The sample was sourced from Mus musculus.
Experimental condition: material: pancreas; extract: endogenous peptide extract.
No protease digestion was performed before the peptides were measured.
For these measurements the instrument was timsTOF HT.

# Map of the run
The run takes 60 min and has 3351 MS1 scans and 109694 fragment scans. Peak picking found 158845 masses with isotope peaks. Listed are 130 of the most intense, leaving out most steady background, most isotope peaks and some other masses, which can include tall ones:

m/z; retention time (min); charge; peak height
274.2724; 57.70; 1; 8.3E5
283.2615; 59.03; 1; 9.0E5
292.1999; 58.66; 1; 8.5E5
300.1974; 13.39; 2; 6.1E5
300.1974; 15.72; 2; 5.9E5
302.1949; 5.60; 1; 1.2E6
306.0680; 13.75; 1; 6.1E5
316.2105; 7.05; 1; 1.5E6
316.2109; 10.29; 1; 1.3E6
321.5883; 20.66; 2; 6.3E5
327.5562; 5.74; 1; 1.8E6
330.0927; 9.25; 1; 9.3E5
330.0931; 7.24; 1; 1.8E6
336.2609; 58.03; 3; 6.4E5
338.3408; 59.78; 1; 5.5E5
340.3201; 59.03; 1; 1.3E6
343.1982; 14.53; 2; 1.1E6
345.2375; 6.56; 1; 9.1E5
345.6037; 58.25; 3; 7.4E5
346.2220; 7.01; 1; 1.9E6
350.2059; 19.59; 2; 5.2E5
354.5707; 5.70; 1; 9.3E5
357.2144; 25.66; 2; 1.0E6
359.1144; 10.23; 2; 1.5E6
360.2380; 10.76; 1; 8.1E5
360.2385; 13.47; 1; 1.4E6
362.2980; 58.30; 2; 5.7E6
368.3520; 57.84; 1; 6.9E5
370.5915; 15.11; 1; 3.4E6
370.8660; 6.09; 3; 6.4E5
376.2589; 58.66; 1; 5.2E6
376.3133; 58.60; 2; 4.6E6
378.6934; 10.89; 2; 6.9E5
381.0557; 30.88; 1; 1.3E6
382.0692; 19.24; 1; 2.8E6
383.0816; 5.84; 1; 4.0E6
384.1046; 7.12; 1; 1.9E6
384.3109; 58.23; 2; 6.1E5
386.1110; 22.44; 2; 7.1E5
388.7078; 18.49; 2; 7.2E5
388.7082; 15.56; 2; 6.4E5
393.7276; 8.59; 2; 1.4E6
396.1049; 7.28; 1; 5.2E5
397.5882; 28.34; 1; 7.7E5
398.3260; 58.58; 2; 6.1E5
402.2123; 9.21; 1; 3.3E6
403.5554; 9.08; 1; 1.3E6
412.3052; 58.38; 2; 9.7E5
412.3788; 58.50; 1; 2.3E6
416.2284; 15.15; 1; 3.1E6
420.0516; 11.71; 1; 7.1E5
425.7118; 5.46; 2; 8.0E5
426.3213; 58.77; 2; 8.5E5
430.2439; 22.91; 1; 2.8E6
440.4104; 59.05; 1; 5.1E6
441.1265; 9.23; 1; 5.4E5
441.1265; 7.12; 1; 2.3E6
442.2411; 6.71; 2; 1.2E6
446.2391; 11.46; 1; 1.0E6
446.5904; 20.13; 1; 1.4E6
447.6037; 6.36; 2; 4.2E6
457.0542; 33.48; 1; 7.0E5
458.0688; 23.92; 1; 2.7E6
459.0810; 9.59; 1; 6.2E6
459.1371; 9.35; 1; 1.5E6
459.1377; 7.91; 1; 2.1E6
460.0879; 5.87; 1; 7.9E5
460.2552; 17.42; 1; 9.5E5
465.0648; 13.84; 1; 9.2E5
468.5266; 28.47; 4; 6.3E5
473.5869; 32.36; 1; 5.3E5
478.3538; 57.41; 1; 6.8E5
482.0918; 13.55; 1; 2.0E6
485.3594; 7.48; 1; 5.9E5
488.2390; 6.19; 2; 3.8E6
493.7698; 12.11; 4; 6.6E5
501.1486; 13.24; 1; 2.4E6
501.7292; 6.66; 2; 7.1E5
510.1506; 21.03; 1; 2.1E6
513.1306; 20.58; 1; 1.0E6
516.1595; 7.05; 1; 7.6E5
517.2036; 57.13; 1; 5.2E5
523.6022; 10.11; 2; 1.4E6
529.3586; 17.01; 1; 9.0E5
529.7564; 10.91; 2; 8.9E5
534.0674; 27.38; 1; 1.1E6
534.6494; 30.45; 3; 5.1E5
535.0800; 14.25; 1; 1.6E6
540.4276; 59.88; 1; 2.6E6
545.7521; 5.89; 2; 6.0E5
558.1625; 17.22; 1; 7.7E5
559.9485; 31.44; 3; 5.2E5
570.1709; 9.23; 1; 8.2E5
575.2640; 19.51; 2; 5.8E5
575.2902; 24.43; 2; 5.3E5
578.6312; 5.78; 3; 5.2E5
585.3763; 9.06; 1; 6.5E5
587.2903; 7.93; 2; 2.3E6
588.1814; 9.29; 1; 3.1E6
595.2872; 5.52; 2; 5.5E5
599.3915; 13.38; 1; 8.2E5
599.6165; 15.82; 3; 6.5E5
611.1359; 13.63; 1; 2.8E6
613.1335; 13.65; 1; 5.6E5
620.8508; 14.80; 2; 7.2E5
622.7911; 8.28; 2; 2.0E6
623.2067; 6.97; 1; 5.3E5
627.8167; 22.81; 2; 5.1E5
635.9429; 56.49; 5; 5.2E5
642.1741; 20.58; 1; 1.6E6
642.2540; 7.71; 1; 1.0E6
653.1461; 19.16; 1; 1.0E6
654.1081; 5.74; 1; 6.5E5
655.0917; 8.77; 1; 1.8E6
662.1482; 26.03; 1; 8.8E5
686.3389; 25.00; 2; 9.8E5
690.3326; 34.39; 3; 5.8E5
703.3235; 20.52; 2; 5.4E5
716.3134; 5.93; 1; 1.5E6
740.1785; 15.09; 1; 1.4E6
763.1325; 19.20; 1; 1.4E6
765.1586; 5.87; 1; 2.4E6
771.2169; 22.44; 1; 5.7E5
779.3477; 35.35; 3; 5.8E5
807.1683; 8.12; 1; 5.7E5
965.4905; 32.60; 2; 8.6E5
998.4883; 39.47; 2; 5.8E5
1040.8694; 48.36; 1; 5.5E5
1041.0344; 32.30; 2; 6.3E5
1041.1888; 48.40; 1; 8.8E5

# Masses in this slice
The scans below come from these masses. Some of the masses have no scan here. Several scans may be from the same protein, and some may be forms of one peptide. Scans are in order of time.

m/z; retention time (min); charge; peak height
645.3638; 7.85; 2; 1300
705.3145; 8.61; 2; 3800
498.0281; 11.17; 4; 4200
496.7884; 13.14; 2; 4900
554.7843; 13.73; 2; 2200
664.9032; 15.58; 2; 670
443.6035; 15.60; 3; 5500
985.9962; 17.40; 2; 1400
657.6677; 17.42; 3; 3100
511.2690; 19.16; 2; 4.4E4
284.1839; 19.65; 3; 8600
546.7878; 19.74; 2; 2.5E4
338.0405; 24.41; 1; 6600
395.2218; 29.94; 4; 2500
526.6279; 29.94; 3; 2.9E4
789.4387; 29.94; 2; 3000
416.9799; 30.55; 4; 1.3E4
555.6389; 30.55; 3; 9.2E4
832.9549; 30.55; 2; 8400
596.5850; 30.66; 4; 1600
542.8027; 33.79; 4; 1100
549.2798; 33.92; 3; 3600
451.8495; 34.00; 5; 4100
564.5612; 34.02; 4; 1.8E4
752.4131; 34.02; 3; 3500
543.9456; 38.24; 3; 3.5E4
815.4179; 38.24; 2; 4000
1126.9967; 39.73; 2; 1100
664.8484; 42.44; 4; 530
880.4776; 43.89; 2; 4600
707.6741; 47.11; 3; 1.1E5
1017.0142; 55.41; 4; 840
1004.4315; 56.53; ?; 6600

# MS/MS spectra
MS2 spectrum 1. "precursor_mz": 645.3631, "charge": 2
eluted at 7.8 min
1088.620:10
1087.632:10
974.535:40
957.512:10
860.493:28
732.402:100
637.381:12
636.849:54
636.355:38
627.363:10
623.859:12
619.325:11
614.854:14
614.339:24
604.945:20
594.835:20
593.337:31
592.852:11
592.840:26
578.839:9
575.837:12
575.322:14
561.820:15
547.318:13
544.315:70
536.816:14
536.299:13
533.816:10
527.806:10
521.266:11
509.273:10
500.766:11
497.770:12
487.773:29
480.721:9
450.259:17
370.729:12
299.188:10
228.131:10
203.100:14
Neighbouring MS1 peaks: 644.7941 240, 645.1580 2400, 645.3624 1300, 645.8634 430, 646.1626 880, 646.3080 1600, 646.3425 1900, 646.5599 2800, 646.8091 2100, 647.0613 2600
Possible sequences:
1. TTINKNARATLS [confident, 99%]
Protein: Large ribosomal subunit protein eL28 (Rpl28, P41105)
Fragment annotation: 547.318 y5, 732.402 y7, 860.493 y8, 974.535 y9, 487.773 y9++, 1087.632 y10, 544.315 y10++, 594.835 y11++, 203.100 b2, 450.259 b8++, 536.299 b10++, 592.840 b11++, 957.512 y9-NH3, 636.355 precursor-H2O++, 636.849 precursor-NH3++, 593.337 b11++ M+1

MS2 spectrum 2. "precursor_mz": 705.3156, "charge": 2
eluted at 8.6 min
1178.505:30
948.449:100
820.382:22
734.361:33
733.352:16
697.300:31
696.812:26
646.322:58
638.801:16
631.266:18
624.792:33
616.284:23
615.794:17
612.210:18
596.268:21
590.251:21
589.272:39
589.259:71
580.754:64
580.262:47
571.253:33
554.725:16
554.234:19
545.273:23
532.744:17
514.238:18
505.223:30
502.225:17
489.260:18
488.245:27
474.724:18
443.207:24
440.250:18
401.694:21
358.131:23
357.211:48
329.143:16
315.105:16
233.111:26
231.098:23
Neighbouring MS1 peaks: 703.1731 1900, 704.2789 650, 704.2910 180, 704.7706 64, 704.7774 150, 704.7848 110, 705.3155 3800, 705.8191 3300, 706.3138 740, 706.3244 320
Possible sequences:
1. KVEMGTSSQNDVD [confident, 99%]
Protein: Translocon-associated protein subunit alpha (Ssr1, Q9CY50)
Fragment annotation: 233.111 y2, 357.211 b3, 488.245 b4, 545.273 b5, 646.322 b6, 733.352 b7, 820.382 b8, 948.449 b9, 474.724 b9++, 589.259 b11++, 638.801 b12++, 401.694 b8-H2O++, 329.143 internal NDV

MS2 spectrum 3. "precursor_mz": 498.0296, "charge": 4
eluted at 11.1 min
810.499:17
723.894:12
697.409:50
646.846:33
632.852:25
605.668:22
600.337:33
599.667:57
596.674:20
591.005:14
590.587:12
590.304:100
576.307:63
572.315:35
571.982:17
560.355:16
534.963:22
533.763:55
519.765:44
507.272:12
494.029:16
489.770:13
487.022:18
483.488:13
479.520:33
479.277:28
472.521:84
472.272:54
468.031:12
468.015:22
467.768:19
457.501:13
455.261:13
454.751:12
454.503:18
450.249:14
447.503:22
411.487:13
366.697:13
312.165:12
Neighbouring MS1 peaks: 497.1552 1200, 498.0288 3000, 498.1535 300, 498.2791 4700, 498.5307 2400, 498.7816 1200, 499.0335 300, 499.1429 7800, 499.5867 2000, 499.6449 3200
Possible sequences:
1. ARNSFRYNGLIHRKTVG [probable, 90%]
Protein: Large ribosomal subunit protein eL28 (Rpl28, P41105)
Fragment annotation: 560.355 y5, 697.409 y6, 810.499 y7, 366.697 b6++, 533.763 b9++, 590.304 b10++, 646.846 b11++, 571.982 b14+++, 605.668 b15+++, 572.315 b14+++ M+1

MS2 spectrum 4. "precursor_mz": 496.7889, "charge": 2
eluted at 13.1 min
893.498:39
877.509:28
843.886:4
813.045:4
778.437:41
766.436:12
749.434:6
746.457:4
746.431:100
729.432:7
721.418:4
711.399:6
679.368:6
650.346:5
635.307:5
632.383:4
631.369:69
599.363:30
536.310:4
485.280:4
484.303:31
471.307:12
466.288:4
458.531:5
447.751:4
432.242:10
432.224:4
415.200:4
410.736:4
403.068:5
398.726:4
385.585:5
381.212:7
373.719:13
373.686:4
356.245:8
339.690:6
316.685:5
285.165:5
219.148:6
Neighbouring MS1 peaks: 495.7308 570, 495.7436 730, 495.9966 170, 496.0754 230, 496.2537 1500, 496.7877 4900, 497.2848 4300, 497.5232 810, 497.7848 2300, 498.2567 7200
Possible sequences:
1. VFFQRAKP [confident, 99%]
Protein: Exportin-T (Xpot, Q9CRT8)
Fragment annotation: 471.307 y4, 599.363 y5, 746.431 y6, 373.719 y6++, 893.498 y7, 339.690 b5++, 877.509 b7, 219.148 a2, 285.165 internal QR, 484.303 internal QRAK

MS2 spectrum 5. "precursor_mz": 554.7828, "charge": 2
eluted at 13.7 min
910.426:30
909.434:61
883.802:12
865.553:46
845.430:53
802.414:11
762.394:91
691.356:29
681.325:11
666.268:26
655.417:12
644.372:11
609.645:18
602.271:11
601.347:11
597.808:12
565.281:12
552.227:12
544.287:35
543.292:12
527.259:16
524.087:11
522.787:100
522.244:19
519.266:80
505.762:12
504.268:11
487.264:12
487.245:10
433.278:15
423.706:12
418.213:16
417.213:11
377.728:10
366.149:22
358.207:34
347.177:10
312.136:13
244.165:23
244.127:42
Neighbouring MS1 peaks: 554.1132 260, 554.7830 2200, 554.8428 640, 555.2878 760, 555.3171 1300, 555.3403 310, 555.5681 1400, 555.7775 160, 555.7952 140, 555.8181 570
Possible sequences:
1. AKM[Oxidation]AFWNPK [confident, 99%]
Protein: Glutathione S-transferase Mu 2 (Gstm2, P15626)
Fragment annotation: 244.165 y2, 358.207 y3, 544.287 y4, 691.356 y5, 762.394 y6, 909.434 y7, 519.266 y8++, 347.177 b3, 418.213 b4, 565.281 b5, 527.259 y4-NH3, 845.430 y7-CH4SO, 487.264 y8-CH4SO++, 522.787 precursor-CH4SO++, 366.149 internal M[Oxidation]AF, 552.227 internal M[Oxidation]AFW

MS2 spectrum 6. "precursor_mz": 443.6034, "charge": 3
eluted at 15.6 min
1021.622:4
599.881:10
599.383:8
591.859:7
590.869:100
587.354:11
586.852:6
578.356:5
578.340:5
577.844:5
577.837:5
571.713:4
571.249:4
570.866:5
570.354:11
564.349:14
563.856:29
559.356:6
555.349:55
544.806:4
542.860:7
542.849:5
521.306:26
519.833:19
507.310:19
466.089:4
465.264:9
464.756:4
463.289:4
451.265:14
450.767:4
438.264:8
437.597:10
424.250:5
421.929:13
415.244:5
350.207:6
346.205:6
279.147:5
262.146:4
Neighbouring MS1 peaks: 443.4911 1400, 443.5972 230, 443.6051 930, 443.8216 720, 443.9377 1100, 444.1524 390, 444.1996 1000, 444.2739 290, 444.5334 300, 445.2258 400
Possible sequences:
1. MAAIRRASAILR [confident, 99%]
Protein: Large ribosomal subunit protein eL28 (Rpl28, P41105)
Fragment annotation: 559.356 y5, 563.856 y10++, 599.383 y11++, 350.207 b6++, 464.756 b9++, 521.306 b10++, 577.844 b11++, 463.289 y8-NH3++, 519.833 y9-NH3++, 555.349 y10-NH3++, 590.869 y11-NH3++, 437.597 precursor-H2O+++, 599.881 y11++ M+1

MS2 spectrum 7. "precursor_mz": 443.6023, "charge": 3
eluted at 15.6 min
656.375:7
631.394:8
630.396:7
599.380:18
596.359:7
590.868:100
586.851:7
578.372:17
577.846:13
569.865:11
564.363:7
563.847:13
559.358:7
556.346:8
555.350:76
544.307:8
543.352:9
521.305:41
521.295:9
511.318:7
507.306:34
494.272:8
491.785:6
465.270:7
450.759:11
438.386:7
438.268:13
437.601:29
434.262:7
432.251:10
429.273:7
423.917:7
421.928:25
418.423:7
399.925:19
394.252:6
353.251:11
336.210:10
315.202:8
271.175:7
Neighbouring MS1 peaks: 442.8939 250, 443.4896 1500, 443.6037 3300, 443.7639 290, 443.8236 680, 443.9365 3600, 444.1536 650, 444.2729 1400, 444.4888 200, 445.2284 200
Same precursor as scan 6 and at about the same time. Recurring here: scan 6's b10++, b11++, y5 and y11++.
Possible sequences:
1. MAAIRRASAILR [probable, 90%]
Protein: Large ribosomal subunit protein eL28 (Rpl28, P41105)
Fragment annotation: 559.358 y5, 630.396 y6, 599.380 y11++, 399.925 y11+++, 521.305 b10++, 577.846 b11++, 271.175 y2-NH3, 555.350 y10-NH3++, 590.868 y11-NH3++, 437.601 precursor-H2O+++

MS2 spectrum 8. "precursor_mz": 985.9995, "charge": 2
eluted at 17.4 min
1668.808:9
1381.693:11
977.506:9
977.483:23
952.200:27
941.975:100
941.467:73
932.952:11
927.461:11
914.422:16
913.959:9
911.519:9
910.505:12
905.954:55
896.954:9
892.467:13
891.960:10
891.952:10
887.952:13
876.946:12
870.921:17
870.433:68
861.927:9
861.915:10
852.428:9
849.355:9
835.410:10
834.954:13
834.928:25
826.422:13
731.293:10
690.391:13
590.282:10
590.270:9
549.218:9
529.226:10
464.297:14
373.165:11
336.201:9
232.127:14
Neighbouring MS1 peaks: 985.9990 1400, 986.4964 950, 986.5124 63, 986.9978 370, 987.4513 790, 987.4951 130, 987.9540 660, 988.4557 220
Possible sequences:
1. VVHKAFVEVNEEGTEAAAA [probable, 90%]
Protein: Serpin B6 (Serpinb6, Q60854)
Fragment annotation: 232.127 y3, 590.282 y7, 336.201 b3, 464.297 b4, 910.505 b8, 1381.693 b12, 1668.808 b15, 834.928 b15++, 870.433 b16++, 905.954 b17++, 941.467 b18++, 927.461 y18-H2O++, 861.915 b16-NH3++, 896.954 b17-H2O++, 932.952 b18-NH3++, 977.483 precursor-NH3++, 941.975 b18++ M+1

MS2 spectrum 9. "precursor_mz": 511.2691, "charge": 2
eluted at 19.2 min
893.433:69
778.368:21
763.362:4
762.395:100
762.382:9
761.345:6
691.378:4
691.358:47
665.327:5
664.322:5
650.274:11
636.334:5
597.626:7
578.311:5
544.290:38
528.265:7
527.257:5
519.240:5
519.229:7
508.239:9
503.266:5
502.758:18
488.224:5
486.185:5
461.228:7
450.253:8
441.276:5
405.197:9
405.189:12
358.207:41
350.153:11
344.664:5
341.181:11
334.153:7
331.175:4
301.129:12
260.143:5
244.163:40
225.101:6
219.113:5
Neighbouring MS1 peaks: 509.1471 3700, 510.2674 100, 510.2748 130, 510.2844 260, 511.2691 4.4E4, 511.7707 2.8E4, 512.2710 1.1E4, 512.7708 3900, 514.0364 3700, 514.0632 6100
Against scan 5, the neutral mass is about 87.03 Da lighter. The peaks in common include that scan's y2, y3, y4, y5 and y6. Moved by the same mass: that scan's b3 to 260.143 (b2 here).
Possible sequences:
1. KMAFWNPK [confident, 99%]
Protein: Glutathione S-transferase Mu 2 (Gstm2, P15626)
Fragment annotation: 244.163 y2, 358.207 y3, 544.290 y4, 691.358 y5, 762.395 y6, 893.433 y7, 260.143 b2, 331.175 b3, 664.322 b5, 778.368 b6, 341.181 y3-NH3, 527.257 y4-NH3, 461.228 b4-NH3, 761.345 b6-NH3, 636.334 a5, 502.758 precursor-NH3++, 219.113 internal AF, 301.129 internal WN, 334.153 internal FW, 350.153 internal MAF, 405.189 internal AFW

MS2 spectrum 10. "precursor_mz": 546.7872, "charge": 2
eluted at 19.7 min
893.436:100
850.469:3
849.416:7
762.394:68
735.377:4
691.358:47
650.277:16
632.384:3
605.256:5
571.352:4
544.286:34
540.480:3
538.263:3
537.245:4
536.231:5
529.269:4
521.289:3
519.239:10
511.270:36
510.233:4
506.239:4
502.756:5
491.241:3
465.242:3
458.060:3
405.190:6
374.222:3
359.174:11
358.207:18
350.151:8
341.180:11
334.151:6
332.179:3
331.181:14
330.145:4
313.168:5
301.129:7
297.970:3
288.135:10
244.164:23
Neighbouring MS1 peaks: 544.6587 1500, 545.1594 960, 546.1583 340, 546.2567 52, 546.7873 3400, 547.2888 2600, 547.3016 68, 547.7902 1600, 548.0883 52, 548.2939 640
Compared with scan 5, the neutral mass is about 15.99 Da lighter. Recurring here: scan 5's y2, y3, y4, y5 and y6. Shifted by that mass, divided by the ion's charge: that scan's b3 to 331.181, y7 to 893.436, y8++ to 511.270.
Possible sequences:
1. AKMAFWNPK [confident, 99%]
Protein: Glutathione S-transferase Mu 2 (Gstm2, P15626)
Fragment annotation: 244.164 y2, 358.207 y3, 544.286 y4, 691.358 y5, 762.394 y6, 893.436 y7, 511.270 y8++, 331.181 b3, 735.377 b6, 849.416 b7, 341.180 y3-NH3, 502.756 y8-NH3++, 313.168 b3-H2O, 359.174 b6-H2O++, 301.129 internal WN, 350.151 internal MAF, 405.190 internal AFW, 519.239 internal AFWN, 536.231 internal MAFW

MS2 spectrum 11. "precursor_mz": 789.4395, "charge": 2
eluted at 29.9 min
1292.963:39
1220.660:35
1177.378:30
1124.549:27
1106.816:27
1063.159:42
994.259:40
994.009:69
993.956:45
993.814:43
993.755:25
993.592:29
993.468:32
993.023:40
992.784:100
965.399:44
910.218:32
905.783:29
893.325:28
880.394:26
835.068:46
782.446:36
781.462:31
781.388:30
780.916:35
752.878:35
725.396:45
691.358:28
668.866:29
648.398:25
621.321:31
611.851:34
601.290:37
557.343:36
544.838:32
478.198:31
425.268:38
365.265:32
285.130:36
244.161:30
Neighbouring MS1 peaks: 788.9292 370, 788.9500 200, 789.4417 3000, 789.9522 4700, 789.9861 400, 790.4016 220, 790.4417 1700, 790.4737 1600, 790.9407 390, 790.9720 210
Relative to scan 10, the neutral mass is about 485.30 Da heavier. Shared peaks include that scan's y2 and y5. Shifted by that mass: that scan's b6 to 1220.660 (b10 here).
Possible sequences:
1. KPIFAKMAFWNPK [probable, 90%]
Protein: Glutathione S-transferase Mu 2 (Gstm2, P15626)
Fragment annotation: 244.161 y2, 691.358 y5, 725.396 y12++, 557.343 b5, 1220.660 b10, 780.916 precursor-NH3++

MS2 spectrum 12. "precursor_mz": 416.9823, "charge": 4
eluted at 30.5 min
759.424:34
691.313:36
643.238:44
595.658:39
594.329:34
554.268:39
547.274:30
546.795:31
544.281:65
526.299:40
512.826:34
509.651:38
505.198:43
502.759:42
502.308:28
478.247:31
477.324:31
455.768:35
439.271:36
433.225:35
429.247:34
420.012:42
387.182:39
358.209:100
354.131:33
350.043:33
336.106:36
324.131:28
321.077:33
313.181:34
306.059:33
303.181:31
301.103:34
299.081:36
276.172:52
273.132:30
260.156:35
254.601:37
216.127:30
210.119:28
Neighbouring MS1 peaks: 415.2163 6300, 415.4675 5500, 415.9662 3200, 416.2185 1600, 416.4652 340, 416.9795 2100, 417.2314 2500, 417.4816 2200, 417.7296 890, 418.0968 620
Possible sequences:
1. SKPIFAKMAFWNPK [possible, 60%]
2. something unlisted [possible, 40%]
Protein: Glutathione S-transferase Mu 2 (Gstm2, P15626), if the peptide is right
Fragment annotation: 358.209 y3, 544.281 y4, 546.795 y9++, 502.759 y8-NH3++

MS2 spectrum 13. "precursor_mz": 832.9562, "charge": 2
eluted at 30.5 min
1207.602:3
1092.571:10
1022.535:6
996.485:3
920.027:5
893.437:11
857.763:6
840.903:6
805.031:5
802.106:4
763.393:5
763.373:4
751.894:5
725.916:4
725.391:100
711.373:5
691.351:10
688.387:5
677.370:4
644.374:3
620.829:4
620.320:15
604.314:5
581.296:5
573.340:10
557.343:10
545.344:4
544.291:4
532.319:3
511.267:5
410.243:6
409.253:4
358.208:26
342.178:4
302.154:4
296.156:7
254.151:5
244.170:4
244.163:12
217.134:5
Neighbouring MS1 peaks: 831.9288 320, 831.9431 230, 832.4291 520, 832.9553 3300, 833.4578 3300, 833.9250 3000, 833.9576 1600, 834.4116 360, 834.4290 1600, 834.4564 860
Compared with scan 11, this peptide measures about 87.03 Da heavier. The peaks in common include that scan's y2, y5 and y12++. Moved by the same mass: that scan's b5 to 644.374 (b6 here).
Possible sequences:
1. SKPIFAKMAFWNPK [confident, 99%]
Protein: Glutathione S-transferase Mu 2 (Gstm2, P15626)
Fragment annotation: 244.163 y2, 358.208 y3, 544.291 y4, 691.351 y5, 893.437 y7, 511.267 y8++, 1092.571 y9, 620.320 y10++, 725.391 y12++, 573.340 b5, 644.374 b6, 711.373 b12++, 296.156 b3-NH3, 545.344 a5, 557.343 internal PIFAK, 688.387 internal PIFAKM

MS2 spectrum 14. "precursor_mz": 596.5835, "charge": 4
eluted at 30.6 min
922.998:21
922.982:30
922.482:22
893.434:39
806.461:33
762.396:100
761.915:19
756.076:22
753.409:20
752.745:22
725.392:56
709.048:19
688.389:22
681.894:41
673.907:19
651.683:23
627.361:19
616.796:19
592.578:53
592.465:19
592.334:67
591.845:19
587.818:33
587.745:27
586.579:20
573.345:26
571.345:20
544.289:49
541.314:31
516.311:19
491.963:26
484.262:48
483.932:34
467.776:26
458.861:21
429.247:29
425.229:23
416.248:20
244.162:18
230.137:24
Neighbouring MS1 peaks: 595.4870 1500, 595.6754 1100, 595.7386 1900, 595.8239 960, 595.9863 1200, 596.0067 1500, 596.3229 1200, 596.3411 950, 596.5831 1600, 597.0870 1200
Compared with scan 13, this peptide measures about 718.41 Da heavier. The peaks in common include that scan's y2, y4, y7 and y12++.
Possible sequences:
1. KSSRFLSKPIFAKMAFWNPK [probable, 90%]
Protein: Glutathione S-transferase Mu 2 (Gstm2, P15626)
Fragment annotation: 244.162 y2, 544.289 y4, 762.396 y6, 893.434 y7, 725.392 y12++, 483.932 y12+++, 230.137 b4++, 806.461 b7, 467.776 b8++, 516.311 b9++, 681.894 b12++, 541.314 b14+++, 592.334 precursor-NH3++++, 429.247 internal PIFA, 688.389 internal PIFAKM, 484.262 y12+++ M+1

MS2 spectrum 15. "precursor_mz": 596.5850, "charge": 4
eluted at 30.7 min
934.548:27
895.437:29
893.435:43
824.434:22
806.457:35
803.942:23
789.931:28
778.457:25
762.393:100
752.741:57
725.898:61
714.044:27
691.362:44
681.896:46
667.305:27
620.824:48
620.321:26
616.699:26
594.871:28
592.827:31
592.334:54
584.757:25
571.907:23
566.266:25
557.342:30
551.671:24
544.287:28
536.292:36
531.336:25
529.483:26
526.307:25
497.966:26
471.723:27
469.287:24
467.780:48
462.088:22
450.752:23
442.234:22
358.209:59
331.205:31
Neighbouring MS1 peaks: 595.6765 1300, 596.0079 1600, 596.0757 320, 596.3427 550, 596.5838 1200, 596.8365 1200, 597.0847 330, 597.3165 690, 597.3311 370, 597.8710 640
The same precursor as scan 14 and at about the same time. Recurring here: scan 14's b7, b8++, b12++, y4, y6 and y7.
Possible sequences:
1. KSSRFLSKPIFAKMAFWNPK [confident, 99%]
Protein: Glutathione S-transferase Mu 2 (Gstm2, P15626)
Fragment annotation: 358.209 y3, 544.287 y4, 691.362 y5, 762.393 y6, 893.435 y7, 620.321 y10++, 806.457 b7, 934.548 b8, 467.780 b8++, 681.896 b12++, 824.434 y14-NH3++, 778.457 a7, 592.334 precursor-NH3++++, 557.342 internal PIFAK

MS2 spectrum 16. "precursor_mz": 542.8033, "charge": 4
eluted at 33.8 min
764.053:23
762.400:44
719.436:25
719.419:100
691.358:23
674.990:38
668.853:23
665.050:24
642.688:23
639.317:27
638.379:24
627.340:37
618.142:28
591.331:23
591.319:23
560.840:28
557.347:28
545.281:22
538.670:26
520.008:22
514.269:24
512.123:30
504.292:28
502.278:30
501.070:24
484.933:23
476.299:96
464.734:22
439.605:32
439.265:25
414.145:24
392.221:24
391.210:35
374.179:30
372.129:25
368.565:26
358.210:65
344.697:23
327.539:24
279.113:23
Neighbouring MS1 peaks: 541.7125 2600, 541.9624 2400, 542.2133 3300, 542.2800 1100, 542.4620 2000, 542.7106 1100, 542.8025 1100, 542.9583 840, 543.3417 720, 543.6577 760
Relative to scan 15, the neutral mass is about 215.13 Da lighter. Recurring here: that scan's y3, y5 and y6. Shifted by that mass: that scan's b7 to 591.319 (b5 here), b8 to 719.419 (b6 here).
Possible sequences:
1. SRFLSKPIFAKMAFWNPK [probable, 90%]
Protein: Glutathione S-transferase Mu 2 (Gstm2, P15626)
Fragment annotation: 358.210 y3, 691.358 y5, 762.400 y6, 391.210 b3, 504.292 b4, 591.319 b5, 719.419 b6, 638.379 b11++, 374.179 b3-NH3, 476.299 a4, 557.347 internal PIFAK

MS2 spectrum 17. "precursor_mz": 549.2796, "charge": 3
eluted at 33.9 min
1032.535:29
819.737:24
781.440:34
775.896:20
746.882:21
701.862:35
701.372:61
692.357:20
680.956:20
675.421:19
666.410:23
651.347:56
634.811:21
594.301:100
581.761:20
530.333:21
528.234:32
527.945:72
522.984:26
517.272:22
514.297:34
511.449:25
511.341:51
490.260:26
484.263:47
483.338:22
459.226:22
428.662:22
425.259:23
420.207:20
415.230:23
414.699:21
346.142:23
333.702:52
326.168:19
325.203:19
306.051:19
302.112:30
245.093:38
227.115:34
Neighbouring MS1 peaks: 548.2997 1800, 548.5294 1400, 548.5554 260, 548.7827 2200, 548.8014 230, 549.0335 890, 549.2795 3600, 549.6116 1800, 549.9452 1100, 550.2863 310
Possible sequences:
1. PM[Oxidation]TLGYWDIRGLAH [confident, 99%]
Protein: Glutathione S-transferase Mu 2 (Gstm2, P15626) (or a close relative)
Fragment annotation: 227.115 y2, 666.410 y6, 333.702 y6++, 781.440 y7, 484.263 y8++, 594.301 y10++, 701.372 y12++, 245.093 b2, 346.142 b3, 459.226 b4, 692.357 y12-H2O++, 527.945 precursor-CH4SO+++

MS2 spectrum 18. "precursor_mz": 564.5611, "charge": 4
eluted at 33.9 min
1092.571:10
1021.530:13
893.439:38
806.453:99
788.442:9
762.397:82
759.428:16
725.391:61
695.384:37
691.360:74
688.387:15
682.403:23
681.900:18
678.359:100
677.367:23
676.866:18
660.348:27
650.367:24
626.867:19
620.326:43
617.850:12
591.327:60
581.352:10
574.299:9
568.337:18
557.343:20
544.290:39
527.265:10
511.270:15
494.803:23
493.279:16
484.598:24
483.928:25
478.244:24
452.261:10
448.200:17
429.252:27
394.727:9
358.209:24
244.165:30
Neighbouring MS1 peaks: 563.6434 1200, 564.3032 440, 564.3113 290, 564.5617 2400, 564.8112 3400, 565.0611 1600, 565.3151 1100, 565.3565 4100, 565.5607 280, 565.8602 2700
Relative to scan 16, the neutral mass is about 87.03 Da heavier. Recurring here: that scan's y3, y5 and y6. Shifted by that mass, divided by the ion's charge: scan 16's b3 to 478.244 (b4 here), b4 to 591.327 (b5 here), b5 to 678.359 (b6 here), b6 to 806.453 (b7 here), b11++ to 681.900 (b12++ here).
Possible sequences:
1. SSRFLSKPIFAKMAFWNPK [confident, 99%]
Protein: Glutathione S-transferase Mu 2 (Gstm2, P15626)
Fragment annotation: 244.165 y2, 358.209 y3, 544.290 y4, 691.360 y5, 762.397 y6, 893.439 y7, 1021.530 y8, 511.270 y8++, 1092.571 y9, 620.326 y10++, 676.866 y11++, 725.391 y12++, 483.928 y12+++, 478.244 b4, 591.327 b5, 678.359 b6, 806.453 b7, 452.261 b8++, 617.850 b11++, 681.900 b12++, 527.265 y4-NH3, 574.299 b5-NH3, 660.348 b6-H2O, 788.442 b7-H2O, 394.727 b7-H2O++, 650.367 a6, 429.252 internal PIFA, 448.200 internal FWN, 557.343 internal PIFAK, 688.387 internal PIFAKM, 677.367 y11++ M+1, 682.403 b12++ M+1

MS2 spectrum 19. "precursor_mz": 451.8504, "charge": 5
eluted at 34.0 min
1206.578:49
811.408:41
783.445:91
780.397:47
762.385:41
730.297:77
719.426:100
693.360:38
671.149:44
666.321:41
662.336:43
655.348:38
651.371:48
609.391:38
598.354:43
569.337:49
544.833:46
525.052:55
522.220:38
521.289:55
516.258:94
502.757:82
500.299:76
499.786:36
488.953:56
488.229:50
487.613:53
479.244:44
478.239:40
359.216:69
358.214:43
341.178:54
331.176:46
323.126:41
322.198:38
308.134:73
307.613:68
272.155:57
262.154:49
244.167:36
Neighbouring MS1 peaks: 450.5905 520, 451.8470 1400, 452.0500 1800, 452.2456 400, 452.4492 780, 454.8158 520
The same neutral mass as scan 18, in a different charge state and at about the same time. Recurring here: scan 18's b4, y2, y3 and y6.
Possible sequences:
1. SSRFLSKPIFAKMAFWNPK [probable, 90%]
Protein: Glutathione S-transferase Mu 2 (Gstm2, P15626)
Fragment annotation: 244.167 y2, 358.214 y3, 762.385 y6, 341.178 y8+++, 331.176 b3, 478.239 b4, 502.757 y8-NH3++, 499.786 b9-H2O++

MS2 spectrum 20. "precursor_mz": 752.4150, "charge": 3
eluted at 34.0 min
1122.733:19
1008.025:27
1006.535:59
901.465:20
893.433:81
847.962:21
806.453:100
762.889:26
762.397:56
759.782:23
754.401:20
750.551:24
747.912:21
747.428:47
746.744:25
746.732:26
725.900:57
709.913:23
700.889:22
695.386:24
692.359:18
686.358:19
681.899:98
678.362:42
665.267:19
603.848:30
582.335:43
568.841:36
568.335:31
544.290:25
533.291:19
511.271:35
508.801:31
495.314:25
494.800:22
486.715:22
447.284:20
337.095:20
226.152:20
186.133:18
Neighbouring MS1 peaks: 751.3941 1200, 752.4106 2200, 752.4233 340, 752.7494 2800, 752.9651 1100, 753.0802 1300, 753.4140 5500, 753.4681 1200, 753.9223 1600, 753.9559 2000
Same neutral mass as scan 18, in a different charge state and at about the same time. The peaks in common include that scan's b6, b7, b12++, y4, y6, y7 and y8++.
Possible sequences:
1. SSRFLSKPIFAKMAFWNPK [confident, 99%]
Protein: Glutathione S-transferase Mu 2 (Gstm2, P15626)
Fragment annotation: 544.290 y4, 762.397 y6, 893.433 y7, 511.271 y8++, 678.362 b6, 806.453 b7, 508.801 b9++, 582.335 b10++, 681.899 b12++, 747.428 b13++, 1006.535 b17++, 847.962 b15-NH3++, 746.732 precursor-NH3+++

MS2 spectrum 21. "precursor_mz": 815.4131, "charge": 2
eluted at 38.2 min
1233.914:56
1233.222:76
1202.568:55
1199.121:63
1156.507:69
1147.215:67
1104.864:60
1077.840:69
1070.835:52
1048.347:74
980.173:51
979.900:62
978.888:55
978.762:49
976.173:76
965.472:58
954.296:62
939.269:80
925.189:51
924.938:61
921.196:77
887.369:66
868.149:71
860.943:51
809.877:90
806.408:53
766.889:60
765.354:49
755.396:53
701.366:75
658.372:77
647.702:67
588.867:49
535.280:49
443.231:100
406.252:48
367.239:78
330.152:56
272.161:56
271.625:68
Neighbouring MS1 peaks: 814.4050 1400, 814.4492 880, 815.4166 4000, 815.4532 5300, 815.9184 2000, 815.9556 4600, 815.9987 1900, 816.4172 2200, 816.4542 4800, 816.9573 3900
Possible sequences:
1. PMTLGYWDIRGLAH [probable, 90%]
Protein: Glutathione S-transferase Mu 2 (Gstm2, P15626) (or a close relative)
Fragment annotation: 701.366 y12++, 766.889 y13++, 330.152 b3, 443.231 b4, 806.408 precursor-H2O++

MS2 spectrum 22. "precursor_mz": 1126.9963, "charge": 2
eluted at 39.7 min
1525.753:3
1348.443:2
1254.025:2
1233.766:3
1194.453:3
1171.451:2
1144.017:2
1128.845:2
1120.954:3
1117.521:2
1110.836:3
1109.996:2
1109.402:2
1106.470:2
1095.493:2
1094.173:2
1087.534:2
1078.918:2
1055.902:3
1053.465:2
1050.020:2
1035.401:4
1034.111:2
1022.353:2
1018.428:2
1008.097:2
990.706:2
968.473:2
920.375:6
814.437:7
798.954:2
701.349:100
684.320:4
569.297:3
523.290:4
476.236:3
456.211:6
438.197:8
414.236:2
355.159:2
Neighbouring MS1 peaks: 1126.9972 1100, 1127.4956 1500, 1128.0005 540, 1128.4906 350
Possible sequences:
1. MGTSSQNDVDMSWIPQETLN [probable, 90%]
Protein: Translocon-associated protein subunit alpha (Ssr1, Q9CY50)
Fragment annotation: 476.236 y4, 701.349 y6, 814.437 y7, 1087.534 y9, 920.375 b9, 1035.401 b10, 684.320 y6-NH3, 355.159 internal PQE, 456.211 internal PQET, 569.297 internal PQETL

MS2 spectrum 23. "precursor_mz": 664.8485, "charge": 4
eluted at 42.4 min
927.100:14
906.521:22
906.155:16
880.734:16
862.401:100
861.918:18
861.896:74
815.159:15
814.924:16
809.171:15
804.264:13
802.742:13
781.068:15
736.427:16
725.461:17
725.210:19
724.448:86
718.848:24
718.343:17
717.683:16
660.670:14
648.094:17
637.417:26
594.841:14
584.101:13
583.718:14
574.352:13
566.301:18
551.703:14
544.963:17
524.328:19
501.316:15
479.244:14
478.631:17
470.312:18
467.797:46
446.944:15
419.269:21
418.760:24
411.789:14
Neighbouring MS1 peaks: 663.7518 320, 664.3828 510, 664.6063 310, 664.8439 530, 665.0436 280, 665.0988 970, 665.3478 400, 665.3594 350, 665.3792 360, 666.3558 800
Possible sequences:
1. GSENEMRRSVAAFTADPLSLLRHV [probable, 90%]
Protein: Arf-GAP with Rho-GAP domain, ANK repeat and PH domain-containing protein 1 (Arap1, Q4LDD4)
Fragment annotation: 524.328 y4, 637.417 y5, 724.448 y6, 419.269 y7++, 467.797 y8++, 718.343 b13++, 861.896 b16++, 470.312 internal SLLR, 718.848 b13++ M+1, 862.401 b16++ M+1

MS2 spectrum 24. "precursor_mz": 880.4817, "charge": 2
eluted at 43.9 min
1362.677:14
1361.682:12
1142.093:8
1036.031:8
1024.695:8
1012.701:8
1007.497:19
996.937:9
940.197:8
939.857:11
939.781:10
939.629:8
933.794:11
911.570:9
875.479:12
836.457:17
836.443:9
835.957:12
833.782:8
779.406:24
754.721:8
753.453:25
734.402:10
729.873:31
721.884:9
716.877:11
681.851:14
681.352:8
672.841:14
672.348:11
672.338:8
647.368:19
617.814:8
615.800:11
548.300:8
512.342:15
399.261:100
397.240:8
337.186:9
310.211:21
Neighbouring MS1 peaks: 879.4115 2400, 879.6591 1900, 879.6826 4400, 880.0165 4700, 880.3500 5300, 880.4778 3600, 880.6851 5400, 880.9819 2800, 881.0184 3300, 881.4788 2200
Possible sequences:
1. MRLFVSEGSPGSLPVLA [confident, 99%]
Protein: Methionine--tRNA ligase, cytoplasmic (Mars1, Q68FL6)
Fragment annotation: 399.261 y4, 512.342 y5, 753.453 y8, 548.300 b4, 647.368 b5, 734.402 b6, 1007.497 b9, 1361.682 b13, 681.352 b13++, 729.873 b14++, 779.406 b15++, 835.957 b16++, 615.800 b12-H2O++, 672.338 b13-H2O++, 672.841 b13-NH3++, 310.211 internal LPV, 836.457 b16++ M+1, 1362.677 b13 M+1

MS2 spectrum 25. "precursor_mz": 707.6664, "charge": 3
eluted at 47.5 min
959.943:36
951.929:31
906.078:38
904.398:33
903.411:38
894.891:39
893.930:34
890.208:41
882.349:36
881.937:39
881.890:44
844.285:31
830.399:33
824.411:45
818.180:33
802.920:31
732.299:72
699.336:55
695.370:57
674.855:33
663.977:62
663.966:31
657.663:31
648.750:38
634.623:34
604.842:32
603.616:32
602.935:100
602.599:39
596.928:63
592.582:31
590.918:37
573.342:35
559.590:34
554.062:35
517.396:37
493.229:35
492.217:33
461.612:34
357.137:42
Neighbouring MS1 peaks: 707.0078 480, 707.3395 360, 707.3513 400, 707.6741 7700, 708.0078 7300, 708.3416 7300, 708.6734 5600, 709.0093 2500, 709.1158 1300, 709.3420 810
Possible sequences: no confident match

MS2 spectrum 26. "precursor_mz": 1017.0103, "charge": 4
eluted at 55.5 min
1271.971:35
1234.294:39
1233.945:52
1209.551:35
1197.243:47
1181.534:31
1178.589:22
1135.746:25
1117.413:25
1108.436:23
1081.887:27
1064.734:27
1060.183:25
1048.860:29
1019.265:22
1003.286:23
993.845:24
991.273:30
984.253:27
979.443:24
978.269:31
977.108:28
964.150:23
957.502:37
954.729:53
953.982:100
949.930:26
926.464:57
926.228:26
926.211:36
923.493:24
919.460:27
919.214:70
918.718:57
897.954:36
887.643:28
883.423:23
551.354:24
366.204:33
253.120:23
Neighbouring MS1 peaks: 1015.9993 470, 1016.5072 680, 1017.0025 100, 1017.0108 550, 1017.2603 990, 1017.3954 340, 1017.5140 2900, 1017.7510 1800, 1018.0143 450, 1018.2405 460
Possible sequences: unknown

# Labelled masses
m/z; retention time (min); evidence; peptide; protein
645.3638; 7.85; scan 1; TTINKNARATLS; Rpl28
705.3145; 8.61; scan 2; KVEMGTSSQNDVD; Ssr1
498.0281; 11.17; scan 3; ARNSFRYNGLIHRKTVG; Rpl28
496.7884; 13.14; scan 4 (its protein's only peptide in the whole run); VFFQRAKP; Xpot (rests on one peptide)
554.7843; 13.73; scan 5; AKM[Oxidation]AFWNPK; Gstm2
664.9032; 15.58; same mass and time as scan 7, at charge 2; MAAIRRASAILR; Rpl28
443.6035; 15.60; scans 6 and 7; MAAIRRASAILR; Rpl28
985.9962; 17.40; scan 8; VVHKAFVEVNEEGTEAAAA; Serpinb6
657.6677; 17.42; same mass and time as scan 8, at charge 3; VVHKAFVEVNEEGTEAAAA; Serpinb6
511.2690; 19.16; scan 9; KMAFWNPK; Gstm2
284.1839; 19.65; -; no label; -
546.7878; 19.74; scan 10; AKMAFWNPK; Gstm2
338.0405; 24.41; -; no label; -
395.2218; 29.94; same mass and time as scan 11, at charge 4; KPIFAKMAFWNPK; Gstm2
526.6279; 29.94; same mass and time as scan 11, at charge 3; KPIFAKMAFWNPK; Gstm2
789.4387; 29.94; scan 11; KPIFAKMAFWNPK; Gstm2
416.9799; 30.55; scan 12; SKPIFAKMAFWNPK (uncertain); Gstm2, if the peptide is right
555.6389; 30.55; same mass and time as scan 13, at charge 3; SKPIFAKMAFWNPK; Gstm2
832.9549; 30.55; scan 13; SKPIFAKMAFWNPK; Gstm2
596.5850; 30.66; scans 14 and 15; KSSRFLSKPIFAKMAFWNPK; Gstm2
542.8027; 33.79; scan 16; SRFLSKPIFAKMAFWNPK; Gstm2
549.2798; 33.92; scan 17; PM[Oxidation]TLGYWDIRGLAH; Gstm2 (or a close relative)
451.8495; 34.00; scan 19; SSRFLSKPIFAKMAFWNPK; Gstm2
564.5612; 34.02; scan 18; SSRFLSKPIFAKMAFWNPK; Gstm2
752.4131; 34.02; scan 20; SSRFLSKPIFAKMAFWNPK; Gstm2
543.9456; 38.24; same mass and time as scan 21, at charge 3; PMTLGYWDIRGLAH; Gstm2 (or a close relative)
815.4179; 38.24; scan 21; PMTLGYWDIRGLAH; Gstm2 (or a close relative)
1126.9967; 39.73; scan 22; MGTSSQNDVDMSWIPQETLN; Ssr1
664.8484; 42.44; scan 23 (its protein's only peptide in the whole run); GSENEMRRSVAAFTADPLSLLRHV; Arap1 (rests on one peptide)
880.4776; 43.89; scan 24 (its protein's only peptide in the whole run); MRLFVSEGSPGSLPVLA; Mars1 (rests on one peptide)
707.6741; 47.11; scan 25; no label; -
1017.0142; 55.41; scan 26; no label; -
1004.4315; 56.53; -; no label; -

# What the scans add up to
- Scans 1, 3, 6 and 7: 3 peptides of Large ribosomal subunit protein eL28 (Rpl28, P41105). These scans cover residues 34-50, 80-91 and 108-119 of its 137 residues.
- Scans 2 and 22: 2 peptides of Translocon-associated protein subunit alpha (Ssr1, Q9CY50). These scans cover residues 240-262 of its 286 residues.
- Scans 5, 9, 10, 11, 13, 14, 15, 16, 17, 18, 19, 20 and 21: 8 peptides of Glutathione S-transferase Mu 2 (Gstm2, P15626). These scans cover residues 2-15 and 199-218 of its 218 residues. 1 of the peptides could also come from a close relative. Scan 12 may belong here too.